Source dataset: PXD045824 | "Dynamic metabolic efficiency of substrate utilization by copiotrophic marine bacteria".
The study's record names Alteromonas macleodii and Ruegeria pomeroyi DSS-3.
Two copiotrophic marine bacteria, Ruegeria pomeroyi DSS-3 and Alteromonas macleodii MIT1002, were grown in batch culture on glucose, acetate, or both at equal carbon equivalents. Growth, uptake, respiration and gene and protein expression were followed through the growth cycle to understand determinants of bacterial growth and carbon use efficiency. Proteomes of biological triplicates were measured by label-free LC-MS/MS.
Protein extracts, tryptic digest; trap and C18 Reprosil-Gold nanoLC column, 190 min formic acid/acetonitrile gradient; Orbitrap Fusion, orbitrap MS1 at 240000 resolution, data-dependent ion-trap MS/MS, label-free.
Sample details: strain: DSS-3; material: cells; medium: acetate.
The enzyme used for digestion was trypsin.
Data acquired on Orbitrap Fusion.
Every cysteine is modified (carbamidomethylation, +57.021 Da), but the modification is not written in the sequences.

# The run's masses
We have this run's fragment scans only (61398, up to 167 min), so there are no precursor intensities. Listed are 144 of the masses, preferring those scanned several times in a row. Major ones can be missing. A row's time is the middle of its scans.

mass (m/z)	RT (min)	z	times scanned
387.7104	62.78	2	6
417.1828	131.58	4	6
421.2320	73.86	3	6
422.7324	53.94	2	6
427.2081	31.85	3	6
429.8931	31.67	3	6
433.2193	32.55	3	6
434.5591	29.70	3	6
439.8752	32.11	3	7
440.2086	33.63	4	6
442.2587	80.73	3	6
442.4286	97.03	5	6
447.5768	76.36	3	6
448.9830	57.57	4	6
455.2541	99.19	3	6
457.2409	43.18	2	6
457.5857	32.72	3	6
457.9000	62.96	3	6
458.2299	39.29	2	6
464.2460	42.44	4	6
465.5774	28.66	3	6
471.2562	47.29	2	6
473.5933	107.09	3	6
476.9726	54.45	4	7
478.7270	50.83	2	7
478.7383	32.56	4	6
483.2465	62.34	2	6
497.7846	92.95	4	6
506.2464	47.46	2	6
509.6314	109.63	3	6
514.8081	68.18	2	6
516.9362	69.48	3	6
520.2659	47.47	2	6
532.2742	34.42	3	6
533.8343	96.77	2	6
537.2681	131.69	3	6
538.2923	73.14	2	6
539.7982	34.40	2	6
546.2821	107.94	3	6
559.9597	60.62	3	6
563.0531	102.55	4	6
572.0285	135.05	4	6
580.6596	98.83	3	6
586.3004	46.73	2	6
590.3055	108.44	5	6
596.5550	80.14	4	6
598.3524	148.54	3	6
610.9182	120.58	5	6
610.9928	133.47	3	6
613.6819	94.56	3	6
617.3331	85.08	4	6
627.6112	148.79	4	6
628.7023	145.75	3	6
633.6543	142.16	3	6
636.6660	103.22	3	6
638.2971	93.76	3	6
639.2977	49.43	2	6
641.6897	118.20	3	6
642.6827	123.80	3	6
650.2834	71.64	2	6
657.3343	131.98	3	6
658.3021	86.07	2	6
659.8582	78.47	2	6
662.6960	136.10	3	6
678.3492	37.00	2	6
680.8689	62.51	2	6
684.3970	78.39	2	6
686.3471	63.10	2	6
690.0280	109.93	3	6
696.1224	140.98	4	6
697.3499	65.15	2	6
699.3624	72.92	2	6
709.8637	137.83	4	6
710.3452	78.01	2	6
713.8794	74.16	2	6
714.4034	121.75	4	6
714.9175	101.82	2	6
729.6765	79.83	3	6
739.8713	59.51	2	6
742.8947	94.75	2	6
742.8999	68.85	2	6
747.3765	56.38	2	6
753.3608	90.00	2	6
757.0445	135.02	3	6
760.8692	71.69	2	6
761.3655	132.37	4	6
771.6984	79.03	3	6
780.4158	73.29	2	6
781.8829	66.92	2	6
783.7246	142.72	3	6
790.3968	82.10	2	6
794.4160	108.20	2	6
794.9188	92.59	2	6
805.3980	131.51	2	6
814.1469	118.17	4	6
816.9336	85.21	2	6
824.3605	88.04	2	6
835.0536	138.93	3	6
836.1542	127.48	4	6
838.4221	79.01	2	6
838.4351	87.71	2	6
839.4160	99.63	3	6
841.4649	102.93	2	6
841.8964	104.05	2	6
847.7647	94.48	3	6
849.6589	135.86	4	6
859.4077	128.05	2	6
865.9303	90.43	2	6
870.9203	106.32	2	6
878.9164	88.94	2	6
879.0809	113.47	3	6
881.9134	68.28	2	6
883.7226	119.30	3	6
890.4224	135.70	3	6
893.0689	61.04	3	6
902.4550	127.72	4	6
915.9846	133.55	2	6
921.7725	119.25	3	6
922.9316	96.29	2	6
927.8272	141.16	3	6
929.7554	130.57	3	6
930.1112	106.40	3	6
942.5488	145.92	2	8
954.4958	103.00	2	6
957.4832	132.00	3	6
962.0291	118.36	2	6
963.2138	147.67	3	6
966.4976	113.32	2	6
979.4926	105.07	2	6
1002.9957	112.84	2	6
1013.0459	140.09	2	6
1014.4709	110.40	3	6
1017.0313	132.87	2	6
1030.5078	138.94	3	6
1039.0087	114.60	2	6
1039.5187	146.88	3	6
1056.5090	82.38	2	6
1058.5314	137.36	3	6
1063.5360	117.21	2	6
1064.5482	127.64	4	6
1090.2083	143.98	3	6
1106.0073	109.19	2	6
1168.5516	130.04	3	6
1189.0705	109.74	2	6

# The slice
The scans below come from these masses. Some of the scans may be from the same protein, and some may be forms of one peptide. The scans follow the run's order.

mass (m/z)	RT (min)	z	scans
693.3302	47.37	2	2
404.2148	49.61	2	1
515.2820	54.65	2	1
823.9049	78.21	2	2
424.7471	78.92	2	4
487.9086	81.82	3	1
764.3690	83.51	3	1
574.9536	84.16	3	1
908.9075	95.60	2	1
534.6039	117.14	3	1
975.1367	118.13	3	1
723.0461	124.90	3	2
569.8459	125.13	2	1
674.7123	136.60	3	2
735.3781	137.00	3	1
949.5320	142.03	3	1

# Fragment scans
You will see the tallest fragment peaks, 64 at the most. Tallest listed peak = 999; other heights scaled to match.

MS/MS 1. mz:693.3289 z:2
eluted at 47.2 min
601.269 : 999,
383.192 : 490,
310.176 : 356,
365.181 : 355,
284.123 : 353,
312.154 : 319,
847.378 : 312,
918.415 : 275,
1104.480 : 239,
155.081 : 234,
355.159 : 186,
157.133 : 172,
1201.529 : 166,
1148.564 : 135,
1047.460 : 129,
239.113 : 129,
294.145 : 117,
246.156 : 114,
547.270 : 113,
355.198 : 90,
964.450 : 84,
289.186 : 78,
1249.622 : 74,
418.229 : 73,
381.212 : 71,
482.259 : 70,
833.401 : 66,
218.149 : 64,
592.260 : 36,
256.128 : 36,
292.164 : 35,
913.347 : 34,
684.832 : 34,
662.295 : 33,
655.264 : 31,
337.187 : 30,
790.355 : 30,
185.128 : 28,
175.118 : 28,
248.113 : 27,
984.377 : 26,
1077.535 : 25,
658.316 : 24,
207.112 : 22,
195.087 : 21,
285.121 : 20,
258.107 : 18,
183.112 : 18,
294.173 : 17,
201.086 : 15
Fragment ions: internal PG 155.081; a2 157.133; b2 185.128; internal EA 201.086; y2 218.149; internal GEA 258.107; internal PGE 284.123; y3 289.186; internal PGEA 355.159; y4 418.229; y5 547.270; y12-18(2+) 592.260; y12(2+) 601.269; y6 662.295; y7 790.355; y8 847.378; y9 918.415; y10 1047.460; y11 1104.480; y12 1201.529
Proposed sequence: ALPGEAGQDEEAAK [confident]

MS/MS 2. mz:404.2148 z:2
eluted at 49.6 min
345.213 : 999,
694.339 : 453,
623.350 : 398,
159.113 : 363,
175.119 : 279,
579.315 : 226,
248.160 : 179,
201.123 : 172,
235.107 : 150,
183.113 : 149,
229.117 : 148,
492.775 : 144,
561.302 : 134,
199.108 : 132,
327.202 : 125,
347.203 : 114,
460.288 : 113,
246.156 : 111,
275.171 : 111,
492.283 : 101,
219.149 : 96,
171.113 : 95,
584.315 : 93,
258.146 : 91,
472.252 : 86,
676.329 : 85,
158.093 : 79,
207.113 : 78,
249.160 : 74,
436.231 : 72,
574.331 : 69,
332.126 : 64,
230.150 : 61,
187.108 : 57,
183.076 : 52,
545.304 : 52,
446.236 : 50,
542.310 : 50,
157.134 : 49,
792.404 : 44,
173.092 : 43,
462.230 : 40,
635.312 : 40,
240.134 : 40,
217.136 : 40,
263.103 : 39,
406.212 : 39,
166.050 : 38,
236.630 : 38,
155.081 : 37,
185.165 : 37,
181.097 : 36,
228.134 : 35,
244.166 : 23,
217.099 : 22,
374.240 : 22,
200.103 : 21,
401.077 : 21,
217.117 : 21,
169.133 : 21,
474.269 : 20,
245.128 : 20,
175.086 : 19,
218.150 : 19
Fragment ions: internal PT-28 171.113; internal PT-18 181.097; internal PT 199.108; a2 201.123; internal SF-28 207.113; internal SF-18 217.099; b2 229.117; y2-18 230.150; internal SF 235.107; internal FP 245.128; y2 248.160; y3-18 327.202; y3 345.213; y4-18 474.269; y4 492.283; y5-18 561.302; y5 579.315; y6-18 676.329; y6 694.339
Proposed sequence: IDSFPTK [confident]

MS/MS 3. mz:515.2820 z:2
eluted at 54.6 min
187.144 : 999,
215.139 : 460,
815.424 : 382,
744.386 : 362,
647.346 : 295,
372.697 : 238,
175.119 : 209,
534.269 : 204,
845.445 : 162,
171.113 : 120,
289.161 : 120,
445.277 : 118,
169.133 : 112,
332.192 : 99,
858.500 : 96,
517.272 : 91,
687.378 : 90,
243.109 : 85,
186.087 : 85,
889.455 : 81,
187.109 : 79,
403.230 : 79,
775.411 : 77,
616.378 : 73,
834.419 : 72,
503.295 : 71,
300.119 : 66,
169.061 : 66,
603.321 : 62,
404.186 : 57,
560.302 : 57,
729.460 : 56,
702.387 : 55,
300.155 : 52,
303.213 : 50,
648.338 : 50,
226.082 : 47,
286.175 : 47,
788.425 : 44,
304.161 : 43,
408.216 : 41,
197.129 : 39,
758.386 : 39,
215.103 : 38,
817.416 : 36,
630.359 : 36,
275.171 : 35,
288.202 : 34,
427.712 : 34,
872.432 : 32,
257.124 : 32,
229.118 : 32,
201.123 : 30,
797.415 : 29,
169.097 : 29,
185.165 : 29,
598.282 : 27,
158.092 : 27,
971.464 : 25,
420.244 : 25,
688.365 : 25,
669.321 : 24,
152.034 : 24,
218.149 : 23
Fragment ions: internal AP 169.097; internal LG 171.113; internal GGA 186.087; a2 187.144; b2-18 197.129; y2-17 201.123; b2 215.139; y2 218.149; internal DL 229.118; y3 275.171; b3 286.175; internal PSD 300.119; y4 332.192; y8(2+) 372.697; y9(2+) 408.216; y5 445.277; y6 560.302; y8 744.386; y9-18 797.415; y9 815.424
Proposed sequence: TIAPSDLGGAK [confident]

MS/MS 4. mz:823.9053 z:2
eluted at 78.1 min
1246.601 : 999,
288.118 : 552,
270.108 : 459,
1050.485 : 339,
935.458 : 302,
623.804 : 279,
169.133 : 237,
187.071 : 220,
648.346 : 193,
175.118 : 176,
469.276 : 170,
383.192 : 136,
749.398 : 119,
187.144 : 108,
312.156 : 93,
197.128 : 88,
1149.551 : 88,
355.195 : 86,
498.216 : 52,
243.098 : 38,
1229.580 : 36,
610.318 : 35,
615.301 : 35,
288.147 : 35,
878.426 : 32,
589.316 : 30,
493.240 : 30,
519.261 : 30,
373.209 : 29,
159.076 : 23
Fragment ions: a2 159.076; internal PV-28 169.133; y1 175.118; b2 187.071; internal PV 197.128; b3-18 270.108; b3 288.118; internal PVD 312.156; b4-18 383.192; internal PVDGE 498.216; y12(2+) 623.804; y6 648.346; y7 749.398; y8 878.426; y9 935.458; y10 1050.485; y11 1149.551; y12-17 1229.580; y12 1246.601
Proposed sequence: GETIPVDGETPGTFAR [confident]

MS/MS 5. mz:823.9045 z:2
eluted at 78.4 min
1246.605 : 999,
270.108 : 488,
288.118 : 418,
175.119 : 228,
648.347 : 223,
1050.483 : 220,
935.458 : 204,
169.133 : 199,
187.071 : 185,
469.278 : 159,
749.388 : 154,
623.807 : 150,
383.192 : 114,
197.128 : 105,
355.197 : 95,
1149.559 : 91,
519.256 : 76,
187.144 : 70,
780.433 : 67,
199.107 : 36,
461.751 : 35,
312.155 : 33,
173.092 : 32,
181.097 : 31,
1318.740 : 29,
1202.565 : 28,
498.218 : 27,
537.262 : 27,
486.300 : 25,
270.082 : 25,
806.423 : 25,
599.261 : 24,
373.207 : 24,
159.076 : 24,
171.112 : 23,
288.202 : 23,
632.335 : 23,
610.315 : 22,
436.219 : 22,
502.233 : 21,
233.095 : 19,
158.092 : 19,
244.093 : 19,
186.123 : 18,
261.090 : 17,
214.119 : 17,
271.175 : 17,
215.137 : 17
Same precursor as scan 4 and at about the same time. Recurring here: that scan's y1, y6, y7, y9, y10, y11, y12 and y12(2+).
Fragment ions: y1-17 158.092; a2 159.076; internal PV-28 169.133; internal TP-28 171.112; y1 175.119; internal TP-18 181.097; b2 187.071; internal TI-28 187.144; internal PV 197.128; internal TP 199.107; internal TI 215.137; b3-18 270.108; b3 288.118; internal PVD 312.155; b4-18 383.192; internal PVDGE 498.218; y12(2+) 623.807; y6 648.347; y7 749.388; y9 935.458; y10 1050.483; y11 1149.559; y12 1246.605
Proposed sequence: GETIPVDGETPGTFAR [confident]

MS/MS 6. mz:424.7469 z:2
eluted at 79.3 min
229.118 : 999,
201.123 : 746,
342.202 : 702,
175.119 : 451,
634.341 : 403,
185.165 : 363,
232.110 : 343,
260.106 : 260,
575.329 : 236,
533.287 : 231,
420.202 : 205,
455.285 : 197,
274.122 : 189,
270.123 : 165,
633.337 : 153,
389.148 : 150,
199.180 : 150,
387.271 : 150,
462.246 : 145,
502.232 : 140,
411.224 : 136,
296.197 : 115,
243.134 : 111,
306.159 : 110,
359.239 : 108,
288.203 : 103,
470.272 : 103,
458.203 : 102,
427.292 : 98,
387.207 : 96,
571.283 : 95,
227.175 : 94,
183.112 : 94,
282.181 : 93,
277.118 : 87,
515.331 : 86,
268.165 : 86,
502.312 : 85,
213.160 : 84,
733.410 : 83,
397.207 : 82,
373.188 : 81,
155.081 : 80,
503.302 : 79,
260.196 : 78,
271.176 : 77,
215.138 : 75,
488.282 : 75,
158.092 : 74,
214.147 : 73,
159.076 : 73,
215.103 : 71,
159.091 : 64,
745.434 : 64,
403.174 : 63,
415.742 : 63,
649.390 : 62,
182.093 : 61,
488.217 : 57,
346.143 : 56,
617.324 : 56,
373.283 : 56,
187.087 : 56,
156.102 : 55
Fragment ions: y1-17 158.092; b2 159.076; imm W 159.091; y1 175.119; y3 462.246; y4 575.329; y6 745.434
Proposed sequence: TGILWTR at M+2 [likely]

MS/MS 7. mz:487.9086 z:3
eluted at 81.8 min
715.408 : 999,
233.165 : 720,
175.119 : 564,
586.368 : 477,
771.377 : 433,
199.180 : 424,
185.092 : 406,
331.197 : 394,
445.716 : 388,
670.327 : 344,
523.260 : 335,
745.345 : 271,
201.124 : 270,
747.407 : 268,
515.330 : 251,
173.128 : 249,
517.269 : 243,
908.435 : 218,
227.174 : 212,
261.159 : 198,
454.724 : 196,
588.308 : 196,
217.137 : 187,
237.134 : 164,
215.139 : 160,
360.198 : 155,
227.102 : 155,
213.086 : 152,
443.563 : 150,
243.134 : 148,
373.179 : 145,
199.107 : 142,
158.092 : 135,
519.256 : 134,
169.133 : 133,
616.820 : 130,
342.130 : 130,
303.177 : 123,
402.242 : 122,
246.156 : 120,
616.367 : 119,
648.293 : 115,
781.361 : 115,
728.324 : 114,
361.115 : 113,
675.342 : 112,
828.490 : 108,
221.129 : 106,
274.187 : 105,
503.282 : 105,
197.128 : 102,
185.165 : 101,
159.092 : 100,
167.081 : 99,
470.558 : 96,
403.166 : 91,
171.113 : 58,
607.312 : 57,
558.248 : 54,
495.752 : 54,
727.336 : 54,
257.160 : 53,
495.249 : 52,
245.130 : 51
Fragment ions: y1-17 158.092; y1 175.119; a2 185.092; b2 213.086; y2 246.156; b3 342.130; y3 360.198; y7-18(2+) 445.716; y7(2+) 454.724; y8-18(2+) 495.249; y8-18(2+)+i 495.752; y4 523.260; y5 670.327; y6 771.377; y7 908.435
Proposed sequence: DPELVHTFYNAR [confident]
Probably co-isolated: LLMLTAPSK, 2+, precursor 487.29. Ions: b2 227.174; y3 331.197; y5 503.282; y6 616.367; y7 747.407

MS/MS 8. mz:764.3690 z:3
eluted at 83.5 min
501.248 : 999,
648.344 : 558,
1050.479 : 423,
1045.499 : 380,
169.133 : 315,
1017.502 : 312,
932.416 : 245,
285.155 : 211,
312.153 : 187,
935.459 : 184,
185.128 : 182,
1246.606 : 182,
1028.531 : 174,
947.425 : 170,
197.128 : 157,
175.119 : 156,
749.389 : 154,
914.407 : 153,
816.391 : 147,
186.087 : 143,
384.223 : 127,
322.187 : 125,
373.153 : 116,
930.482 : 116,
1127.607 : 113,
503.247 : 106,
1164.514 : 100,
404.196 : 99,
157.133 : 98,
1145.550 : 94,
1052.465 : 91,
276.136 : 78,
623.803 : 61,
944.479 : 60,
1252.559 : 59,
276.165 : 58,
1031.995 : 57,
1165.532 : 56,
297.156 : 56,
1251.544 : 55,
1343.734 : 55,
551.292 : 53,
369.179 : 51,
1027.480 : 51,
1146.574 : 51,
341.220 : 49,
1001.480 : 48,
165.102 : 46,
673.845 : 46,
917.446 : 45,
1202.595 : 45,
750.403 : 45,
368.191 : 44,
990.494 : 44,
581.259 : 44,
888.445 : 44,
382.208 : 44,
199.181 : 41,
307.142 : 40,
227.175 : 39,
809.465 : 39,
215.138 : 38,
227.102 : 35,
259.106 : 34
Relative to scan 4, the neutral mass is about 644.29 Da heavier. The peaks in common include that scan's y1, y6, y7, y9, y10, y12 and y12(2+). Shifted by that mass: scan 4's b3 to 932.416 (b8 here).
Fragment ions: y1 175.119; internal PVD 312.153; y5 551.292; y12(2+) 623.803; y6 648.344; y7 749.389; b8-18 914.407; y9-18 917.446; b8 932.416; y9 935.459; a9 1017.502; b9-18 1027.480; b9 1045.499; y10 1050.479; y12 1246.606
Proposed sequence: EMIDRGETIPVDGETPGTFAR [probable]
Probably co-isolated: IAAGSVVLSEVPPCK, 2+, precursor 763.91. Ions: b2 185.128; y2 307.142; y3 404.196; y4 501.248; y7 816.391; y10 1127.607

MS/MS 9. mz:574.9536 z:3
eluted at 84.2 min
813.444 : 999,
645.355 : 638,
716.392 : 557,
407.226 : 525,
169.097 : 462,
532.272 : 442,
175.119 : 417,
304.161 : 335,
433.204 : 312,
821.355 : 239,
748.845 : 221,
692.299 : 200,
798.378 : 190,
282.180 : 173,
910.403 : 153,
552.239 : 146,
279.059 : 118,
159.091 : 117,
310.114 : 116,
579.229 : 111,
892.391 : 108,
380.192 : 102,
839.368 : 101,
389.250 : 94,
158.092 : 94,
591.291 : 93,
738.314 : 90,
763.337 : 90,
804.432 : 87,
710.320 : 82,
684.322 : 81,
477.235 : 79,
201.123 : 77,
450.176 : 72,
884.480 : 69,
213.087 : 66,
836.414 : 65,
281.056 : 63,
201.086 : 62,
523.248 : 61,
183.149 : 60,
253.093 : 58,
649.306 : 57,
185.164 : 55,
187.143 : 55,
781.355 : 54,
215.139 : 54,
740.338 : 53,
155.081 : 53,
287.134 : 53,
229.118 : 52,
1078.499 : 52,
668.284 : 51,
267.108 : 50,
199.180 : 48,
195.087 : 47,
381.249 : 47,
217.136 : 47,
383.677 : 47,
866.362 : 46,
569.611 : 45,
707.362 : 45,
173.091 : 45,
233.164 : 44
Fragment ions: internal TA-18 155.081; y1-17 158.092; imm W 159.091; internal AP 169.097; internal TA 173.091; y1 175.119; internal HG 195.087; internal VE-28 201.123; a2 215.139; internal VE 229.118; internal EH 267.108; internal PAL 282.180; y2-17 287.134; y2 304.161; internal HGD 310.114; b3 380.192; internal PALV 381.249; y7(2+) 407.226; y3 433.204; y4 532.272; b5 552.239; y5 645.355; a6 710.320; y6 716.392; b6 738.314; y7 813.444; b7-18 821.355; b7 839.368; y8 884.480; b8-18 892.391; b8 910.403; b10 1078.499
Proposed sequence: LEHGDWTAPALVEER [confident]

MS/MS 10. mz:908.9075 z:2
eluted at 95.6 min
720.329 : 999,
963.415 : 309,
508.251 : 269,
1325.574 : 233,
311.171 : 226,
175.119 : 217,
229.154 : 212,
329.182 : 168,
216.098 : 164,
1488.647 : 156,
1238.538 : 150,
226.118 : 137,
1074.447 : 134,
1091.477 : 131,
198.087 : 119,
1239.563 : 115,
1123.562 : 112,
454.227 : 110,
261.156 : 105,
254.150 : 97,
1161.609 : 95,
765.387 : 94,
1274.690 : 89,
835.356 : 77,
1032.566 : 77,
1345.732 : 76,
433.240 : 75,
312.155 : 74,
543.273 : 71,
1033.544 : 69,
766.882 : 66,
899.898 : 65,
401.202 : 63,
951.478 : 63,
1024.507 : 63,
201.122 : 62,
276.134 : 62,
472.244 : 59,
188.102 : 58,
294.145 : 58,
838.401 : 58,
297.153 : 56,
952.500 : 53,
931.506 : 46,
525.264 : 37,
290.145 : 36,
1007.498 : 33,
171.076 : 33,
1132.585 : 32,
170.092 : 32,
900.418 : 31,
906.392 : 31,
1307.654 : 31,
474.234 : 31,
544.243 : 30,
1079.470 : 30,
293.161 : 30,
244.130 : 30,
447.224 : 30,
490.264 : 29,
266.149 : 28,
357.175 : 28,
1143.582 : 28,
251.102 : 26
Fragment ions: y1 175.119; a2 188.102; b2-18 198.087; internal SI 201.122; b2 216.098; internal YS 251.102; internal FQ 276.134; y2 290.145; b3-18 311.171; b3-17 312.155; b3 329.182; b4-18 474.234; y4 508.251; y6 720.329; y7 835.356; precursor-18(2+) 899.898; y8 906.392; y9 963.415; y10-17 1074.447; b10-18 1079.470; y10 1091.477; y11 1238.538; y12 1325.574; y13 1488.647
Proposed sequence: QSIYSFQGADPDAFDR [confident]
Probably co-isolated: ASIEAALETGKDVVTANK, 2+, precursor 908.98. Ions: y2 261.156; b4 401.202; y4 433.240; b6 543.273; y10 1032.566; y11 1161.609; y12 1274.690; y13 1345.732

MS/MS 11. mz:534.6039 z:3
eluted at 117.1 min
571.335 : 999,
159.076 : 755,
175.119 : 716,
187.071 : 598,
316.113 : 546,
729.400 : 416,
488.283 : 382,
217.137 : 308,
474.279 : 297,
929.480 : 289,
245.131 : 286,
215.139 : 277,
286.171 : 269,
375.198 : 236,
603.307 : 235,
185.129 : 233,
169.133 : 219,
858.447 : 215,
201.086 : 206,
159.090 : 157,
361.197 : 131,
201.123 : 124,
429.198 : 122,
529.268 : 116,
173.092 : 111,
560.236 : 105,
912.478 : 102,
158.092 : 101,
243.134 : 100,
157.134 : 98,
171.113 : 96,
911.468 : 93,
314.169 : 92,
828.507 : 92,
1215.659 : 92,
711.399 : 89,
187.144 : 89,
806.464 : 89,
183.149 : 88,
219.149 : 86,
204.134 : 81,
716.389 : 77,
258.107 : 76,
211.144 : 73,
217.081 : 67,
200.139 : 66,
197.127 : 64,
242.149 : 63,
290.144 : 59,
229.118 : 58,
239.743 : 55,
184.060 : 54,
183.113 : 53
Fragment ions: internal LA-28 157.134; y1-17 158.092; a2 159.076; imm W 159.090; internal AE-28 173.092; y1 175.119; internal PL-28 183.149; internal LA 185.129; b2 187.071; internal AE 201.086; internal PL 211.144; internal EI-28 215.139; internal IM-28 217.137; internal EI 243.134; internal IM 245.131; internal AEG 258.107; y4(2+) 286.171; internal AEI 314.169; b3 316.113; y2 361.197; b4 429.198; y3 474.279; b5 560.236; y4 571.335; y6-18 711.399; y6 729.400; y7 858.447; y8-18 911.468; y8-18+i 912.478; y8 929.480
Proposed sequence: DAEIMLAEGTPLWR [confident]

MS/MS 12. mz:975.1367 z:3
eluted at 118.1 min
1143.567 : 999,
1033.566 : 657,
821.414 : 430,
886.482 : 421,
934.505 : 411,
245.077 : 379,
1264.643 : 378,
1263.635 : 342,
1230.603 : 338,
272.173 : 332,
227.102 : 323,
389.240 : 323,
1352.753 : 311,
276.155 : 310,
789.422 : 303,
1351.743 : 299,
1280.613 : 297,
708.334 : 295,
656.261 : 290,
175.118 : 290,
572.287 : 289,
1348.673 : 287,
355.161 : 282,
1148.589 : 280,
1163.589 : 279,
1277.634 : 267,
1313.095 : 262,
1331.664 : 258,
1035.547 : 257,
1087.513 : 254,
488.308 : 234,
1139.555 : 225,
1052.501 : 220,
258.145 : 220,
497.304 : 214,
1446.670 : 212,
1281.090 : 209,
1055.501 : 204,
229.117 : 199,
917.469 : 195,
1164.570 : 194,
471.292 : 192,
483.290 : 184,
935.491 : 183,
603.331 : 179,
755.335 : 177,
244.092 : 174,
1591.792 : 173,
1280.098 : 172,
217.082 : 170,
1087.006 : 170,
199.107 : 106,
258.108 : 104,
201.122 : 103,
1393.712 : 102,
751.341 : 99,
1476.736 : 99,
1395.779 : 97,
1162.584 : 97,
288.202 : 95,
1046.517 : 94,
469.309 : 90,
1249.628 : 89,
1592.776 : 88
Fragment ions: internal PE-28 199.107; a2 201.122; internal DT 217.082; internal PE 227.102; b2 229.117; internal QD 244.092; internal DE 245.077; internal EQ 258.108; a3 258.145; y2 276.155; internal PEQ 355.161; y3 389.240; y4 488.308; y9(2+) 572.287; y5 603.331; b7 708.334; internal PEQWDV 755.335; y6 789.422; b8 821.414; y7 917.469; b9 934.505; b10 1033.566; y8 1046.517; y9 1143.567; b11 1148.589; y10 1230.603; b12 1277.634; y11 1331.664; b13 1348.673; y12 1446.670; b14 1476.736
Proposed sequence: LDGGIDHILVDEAQDTSPEQWDVIEK at M+1 [confident]

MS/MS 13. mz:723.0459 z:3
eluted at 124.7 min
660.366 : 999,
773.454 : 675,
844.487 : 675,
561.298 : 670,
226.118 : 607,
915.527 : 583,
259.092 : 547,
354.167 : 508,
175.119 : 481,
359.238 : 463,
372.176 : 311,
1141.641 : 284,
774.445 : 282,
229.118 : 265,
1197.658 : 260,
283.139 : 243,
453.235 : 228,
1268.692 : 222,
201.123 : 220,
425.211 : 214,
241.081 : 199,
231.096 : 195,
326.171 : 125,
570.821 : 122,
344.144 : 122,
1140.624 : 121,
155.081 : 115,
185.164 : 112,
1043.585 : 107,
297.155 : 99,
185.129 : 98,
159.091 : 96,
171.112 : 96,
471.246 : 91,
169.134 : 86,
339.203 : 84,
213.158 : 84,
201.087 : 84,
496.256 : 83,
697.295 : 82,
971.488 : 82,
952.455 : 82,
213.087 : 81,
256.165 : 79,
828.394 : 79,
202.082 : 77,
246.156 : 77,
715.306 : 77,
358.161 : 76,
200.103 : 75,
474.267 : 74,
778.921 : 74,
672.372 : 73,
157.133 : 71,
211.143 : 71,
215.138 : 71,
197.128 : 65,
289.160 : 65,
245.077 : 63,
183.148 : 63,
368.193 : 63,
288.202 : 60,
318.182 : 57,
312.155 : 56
Fragment ions: internal GP 155.081; internal LA-28 157.133; y1 175.119; internal LA 185.129; internal IV-28 185.164; internal QA 200.103; internal VE-28 201.123; internal IV 213.158; internal PQ 226.118; internal VE 229.118; a2 231.096; b2-18 241.081; internal ED 245.077; y2 246.156; internal LAA 256.165; b2 259.092; internal GPQ 283.139; internal PQA 297.155; internal VED 344.144; b3-18 354.167; internal EDL 358.161; y3 359.238; internal PQAA 368.193; b3 372.176; b4-18 453.235; b4 471.246; y4 474.267; y5 561.298; y11(2+) 570.821; y6 660.366; b6-18 697.295; b6 715.306; y7 773.454; b7 828.394; y8 844.487; y9 915.527; b9-18 952.455; y10 1043.585; y11 1140.624; y12 1197.658; y13 1268.692
Proposed sequence: EEIVEDLAAGPQAALVSDLAR [confident]

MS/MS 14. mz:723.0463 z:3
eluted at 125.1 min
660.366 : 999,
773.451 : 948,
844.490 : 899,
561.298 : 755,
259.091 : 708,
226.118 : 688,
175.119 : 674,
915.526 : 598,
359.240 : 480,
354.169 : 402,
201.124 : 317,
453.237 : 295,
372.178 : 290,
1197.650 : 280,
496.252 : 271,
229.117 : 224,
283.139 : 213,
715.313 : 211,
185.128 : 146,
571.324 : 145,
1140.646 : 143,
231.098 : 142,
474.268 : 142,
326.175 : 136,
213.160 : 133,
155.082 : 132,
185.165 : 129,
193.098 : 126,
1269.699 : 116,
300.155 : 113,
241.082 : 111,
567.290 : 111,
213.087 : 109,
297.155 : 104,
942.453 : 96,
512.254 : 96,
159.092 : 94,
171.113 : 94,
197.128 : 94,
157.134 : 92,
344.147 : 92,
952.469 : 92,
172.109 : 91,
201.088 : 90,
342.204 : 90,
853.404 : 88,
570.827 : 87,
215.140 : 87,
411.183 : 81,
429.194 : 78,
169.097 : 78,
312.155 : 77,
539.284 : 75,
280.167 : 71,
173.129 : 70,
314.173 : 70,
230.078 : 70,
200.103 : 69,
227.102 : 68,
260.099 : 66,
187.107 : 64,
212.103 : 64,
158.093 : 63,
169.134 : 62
The same precursor as scan 13 and at about the same time. Recurring here: scan 13's y5, y6, y7, y8, y9, y11, y11(2+) and y12.
Fragment ions: internal GP 155.082; internal LA-28 157.134; y1-17 158.093; internal VS-18 169.097; internal QA-28 172.109; y1 175.119; internal LA 185.128; internal IV-28 185.165; internal VS 187.107; internal QA 200.103; internal VE-28 201.124; internal IV 213.160; internal PQ 226.118; internal VE 229.117; a2 231.098; b2-18 241.082; b2 259.091; internal GPQ 283.139; internal PQA 297.155; internal DLA 300.155; internal EIV 342.204; internal VED 344.147; b3-18 354.169; y3 359.240; b3 372.178; b4-18 453.237; y4 474.268; y5 561.298; y11(2+) 570.827; y6 660.366; b6 715.313; y7 773.451; y8 844.490; y9 915.526; b9-18 952.469; y11 1140.646; y12 1197.650
Proposed sequence: EEIVEDLAAGPQAALVSDLAR [confident]

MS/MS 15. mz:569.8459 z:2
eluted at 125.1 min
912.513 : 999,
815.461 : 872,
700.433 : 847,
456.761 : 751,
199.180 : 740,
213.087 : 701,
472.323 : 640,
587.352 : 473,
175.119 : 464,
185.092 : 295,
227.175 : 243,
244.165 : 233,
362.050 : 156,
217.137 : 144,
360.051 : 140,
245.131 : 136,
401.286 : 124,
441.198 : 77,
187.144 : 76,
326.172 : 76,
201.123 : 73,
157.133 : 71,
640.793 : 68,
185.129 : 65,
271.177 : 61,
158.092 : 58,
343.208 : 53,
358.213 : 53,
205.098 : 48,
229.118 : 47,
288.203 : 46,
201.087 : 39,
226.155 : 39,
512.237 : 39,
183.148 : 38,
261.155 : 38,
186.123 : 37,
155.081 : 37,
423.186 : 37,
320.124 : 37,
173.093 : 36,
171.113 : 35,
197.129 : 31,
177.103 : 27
Fragment ions: internal AL-28 157.133; y1-17 158.092; y1 175.119; internal PD-28 185.092; internal AL 185.129; a2 199.180; internal DL-28 201.123; internal PD 213.087; b2 227.175; internal DL 229.118; y2-17 271.177; y2 288.203; internal LPD 326.172; y3 401.286; internal PDLD 441.198; y8(2+) 456.761; y4 472.323; internal PDLDA 512.237; y5 587.352; y6 700.433; y7 815.461; y8 912.513
Proposed sequence: LLPDLDALLR [confident]

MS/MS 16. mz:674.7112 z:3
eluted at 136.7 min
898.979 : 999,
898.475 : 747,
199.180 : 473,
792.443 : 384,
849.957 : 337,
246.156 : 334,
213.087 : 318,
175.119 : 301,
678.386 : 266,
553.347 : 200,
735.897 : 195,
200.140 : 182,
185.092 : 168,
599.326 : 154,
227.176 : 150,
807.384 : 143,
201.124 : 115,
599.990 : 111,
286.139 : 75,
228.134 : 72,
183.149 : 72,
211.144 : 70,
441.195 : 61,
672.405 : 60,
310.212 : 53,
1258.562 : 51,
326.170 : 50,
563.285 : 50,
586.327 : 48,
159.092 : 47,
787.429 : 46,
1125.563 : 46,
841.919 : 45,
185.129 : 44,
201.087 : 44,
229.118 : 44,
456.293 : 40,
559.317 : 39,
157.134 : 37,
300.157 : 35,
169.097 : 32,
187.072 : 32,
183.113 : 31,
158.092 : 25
Against scan 15, the neutral mass is about 883.43 Da heavier. Recurring here: that scan's b2 and y1. Moved by the same mass, divided by the ion's charge: that scan's y8(2+) to 898.475 (y16(2+) here).
Fragment ions: internal AL-28 157.134; y1-17 158.092; y1 175.119; internal LP-28 183.149; internal PD-28 185.092; internal AL 185.129; internal DA 187.072; a2 199.180; internal AE 201.087; internal DL-28 201.124; internal LP 211.144; internal PD 213.087; b2 227.176; internal DL 229.118; y2 246.156; internal LDA 300.157; internal LPD 326.170; internal PDLD 441.195; y5 559.317; y10(2+) 586.327; y16(3+) 599.326; y6 672.405; y12(2+) 678.386; y13(2+) 735.897; y7 787.429; y14(2+) 792.443; y15(2+) 849.957; y16(2+) 898.475; y16(2+)+i 898.979
Proposed sequence: LLPDLDALLRDDLLAEAR [confident]

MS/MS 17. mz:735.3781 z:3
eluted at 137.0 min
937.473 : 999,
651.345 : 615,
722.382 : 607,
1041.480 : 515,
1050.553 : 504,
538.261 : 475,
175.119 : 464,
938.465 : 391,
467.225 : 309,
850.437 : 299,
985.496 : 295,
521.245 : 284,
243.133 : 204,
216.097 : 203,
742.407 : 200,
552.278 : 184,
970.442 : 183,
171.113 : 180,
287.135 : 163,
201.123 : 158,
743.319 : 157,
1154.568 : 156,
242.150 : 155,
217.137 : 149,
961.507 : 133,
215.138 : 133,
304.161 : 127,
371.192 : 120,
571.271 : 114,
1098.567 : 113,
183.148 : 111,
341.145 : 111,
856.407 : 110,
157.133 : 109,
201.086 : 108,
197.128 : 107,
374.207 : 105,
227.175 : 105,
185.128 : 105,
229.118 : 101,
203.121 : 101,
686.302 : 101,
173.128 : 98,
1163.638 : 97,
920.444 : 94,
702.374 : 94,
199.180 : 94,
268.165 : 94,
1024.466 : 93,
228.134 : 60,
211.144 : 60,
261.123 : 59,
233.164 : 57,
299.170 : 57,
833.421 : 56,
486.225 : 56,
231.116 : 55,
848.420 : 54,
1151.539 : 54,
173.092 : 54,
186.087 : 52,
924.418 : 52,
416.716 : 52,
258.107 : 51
Fragment ions: internal AL-28 157.133; b2 171.113; internal AE-28 173.092; internal LS-28 173.128; y1 175.119; internal AL 185.128; internal NA 186.087; internal LL-28 199.180; internal AE 201.086; internal LS 201.123; internal SQ 216.097; internal LL 227.175; internal IN 228.134; b3 242.150; internal GAE 258.107; y4-17(2+) 261.123; y2-17 287.135; internal INA 299.170; y2 304.161; b4 371.192; y7-18(2+) 416.716; y3 467.225; y4 538.261; b6 571.271; y5 651.345; b7 686.302; y6 722.382; b8 743.319; y7-17 833.421; y7 850.437; b9 856.407; y8-17 920.444; y8 937.473; b10 970.442; b11-17 1024.466; b11 1041.480; y9 1050.553; b12 1154.568; y10 1163.638
Proposed sequence: LGAEAEDGINALLSQALAYER [confident]
Probably co-isolated: MIETPYLLFLGDAPDQLAAK, 3+, precursor 736.06. Ions: y7 742.407; b7 848.420; b8 961.507; y10 985.496

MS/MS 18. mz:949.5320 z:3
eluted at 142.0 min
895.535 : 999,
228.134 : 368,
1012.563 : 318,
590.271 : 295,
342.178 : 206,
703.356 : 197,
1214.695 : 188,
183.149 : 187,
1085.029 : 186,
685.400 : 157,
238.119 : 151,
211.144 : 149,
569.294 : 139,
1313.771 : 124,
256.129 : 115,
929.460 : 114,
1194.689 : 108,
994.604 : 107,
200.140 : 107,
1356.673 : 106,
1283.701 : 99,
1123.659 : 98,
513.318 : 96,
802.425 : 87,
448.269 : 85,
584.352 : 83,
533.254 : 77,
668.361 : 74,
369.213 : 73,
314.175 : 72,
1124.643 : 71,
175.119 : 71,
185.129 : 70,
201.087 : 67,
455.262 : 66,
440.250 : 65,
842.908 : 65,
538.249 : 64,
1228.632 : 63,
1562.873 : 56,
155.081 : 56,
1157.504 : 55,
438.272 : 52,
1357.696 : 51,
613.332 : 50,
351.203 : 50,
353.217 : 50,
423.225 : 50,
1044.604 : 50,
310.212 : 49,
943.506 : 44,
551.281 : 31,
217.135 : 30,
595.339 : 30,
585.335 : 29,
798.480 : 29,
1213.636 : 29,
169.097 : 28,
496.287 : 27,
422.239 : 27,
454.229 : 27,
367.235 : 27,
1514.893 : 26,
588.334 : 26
Fragment ions: y1 175.119; internal SPA-18 238.119; internal SPA 256.129; internal VPI 310.212; internal PALA 353.217; internal SPAL 369.213; internal PGTLA 440.250; y9(2+) 448.269; b5-17 454.229; y5-17 496.287; y5 513.318; b6-17 551.281; internal PGTLAE 569.294; y6 584.352; y7 685.400; y8 798.480; y9 895.535; y10 994.604; y11 1123.659; y12 1194.689; b13 1283.701; y16 1562.873
Proposed sequence: GVLNSPALAEIFAPGTLAEVPITAPLGAR at M+1 [likely]; or GVLN(+0.98)SPALAEIFAPGTLAEVPITAPLGAR [unlikely]
The 1 Da shift has two readings: isotope or deamidation.

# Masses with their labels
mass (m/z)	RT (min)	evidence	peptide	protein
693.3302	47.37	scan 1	ALPGEAGQDEEAAK	DNA 3'-5' helicase (Q5LLP9)
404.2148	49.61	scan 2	IDSFPTK	DNA 3'-5' helicase (Q5LLP9)
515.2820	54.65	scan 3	TIAPSDLGGAK	DNA 3'-5' helicase (Q5LLP9)
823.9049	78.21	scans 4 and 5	GETIPVDGETPGTFAR	DNA 3'-5' helicase (Q5LLP9)
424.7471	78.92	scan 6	TGILWTR at M+2 (uncertain)	DNA 3'-5' helicase (Q5LLP9), if the peptide is right
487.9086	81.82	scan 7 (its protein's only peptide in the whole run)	DPELVHTFYNAR	cobB (rests on one peptide)
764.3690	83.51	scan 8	EMIDRGETIPVDGETPGTFAR	DNA 3'-5' helicase (Q5LLP9)
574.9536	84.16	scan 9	LEHGDWTAPALVEER	DNA 3'-5' helicase (Q5LLP9)
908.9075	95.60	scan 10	QSIYSFQGADPDAFDR	DNA 3'-5' helicase (Q5LLP9)
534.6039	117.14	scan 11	DAEIMLAEGTPLWR	DNA 3'-5' helicase (Q5LLP9)
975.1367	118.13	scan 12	LDGGIDHILVDEAQDTSPEQWDVIEK at M+1	DNA 3'-5' helicase (Q5LLP9)
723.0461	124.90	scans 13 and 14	EEIVEDLAAGPQAALVSDLAR	DNA 3'-5' helicase (Q5LLP9)
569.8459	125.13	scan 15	LLPDLDALLR	DNA 3'-5' helicase (Q5LLP9)
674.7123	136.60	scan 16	LLPDLDALLRDDLLAEAR	DNA 3'-5' helicase (Q5LLP9)
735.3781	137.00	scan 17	LGAEAEDGINALLSQALAYER	DNA 3'-5' helicase (Q5LLP9)
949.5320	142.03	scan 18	GVLNSPALAEIFAPGTLAEVPITAPLGAR at M+1 (uncertain)	DNA 3'-5' helicase (Q5LLP9)

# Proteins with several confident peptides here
- Scans 1, 2, 3, 4, 5, 8, 9, 10, 11, 12, 13, 14, 15, 16, 17 and 18: 14 peptides of DNA 3'-5' helicase (SPO3873, Q5LLP9). These scans cover residues 158-178, 289-295, 382-407, 434-449, 556-576, 721-741, 801-814, 892-906, 932-956 and 984-1030 of its 1118 residues. Scan 6 may belong here too.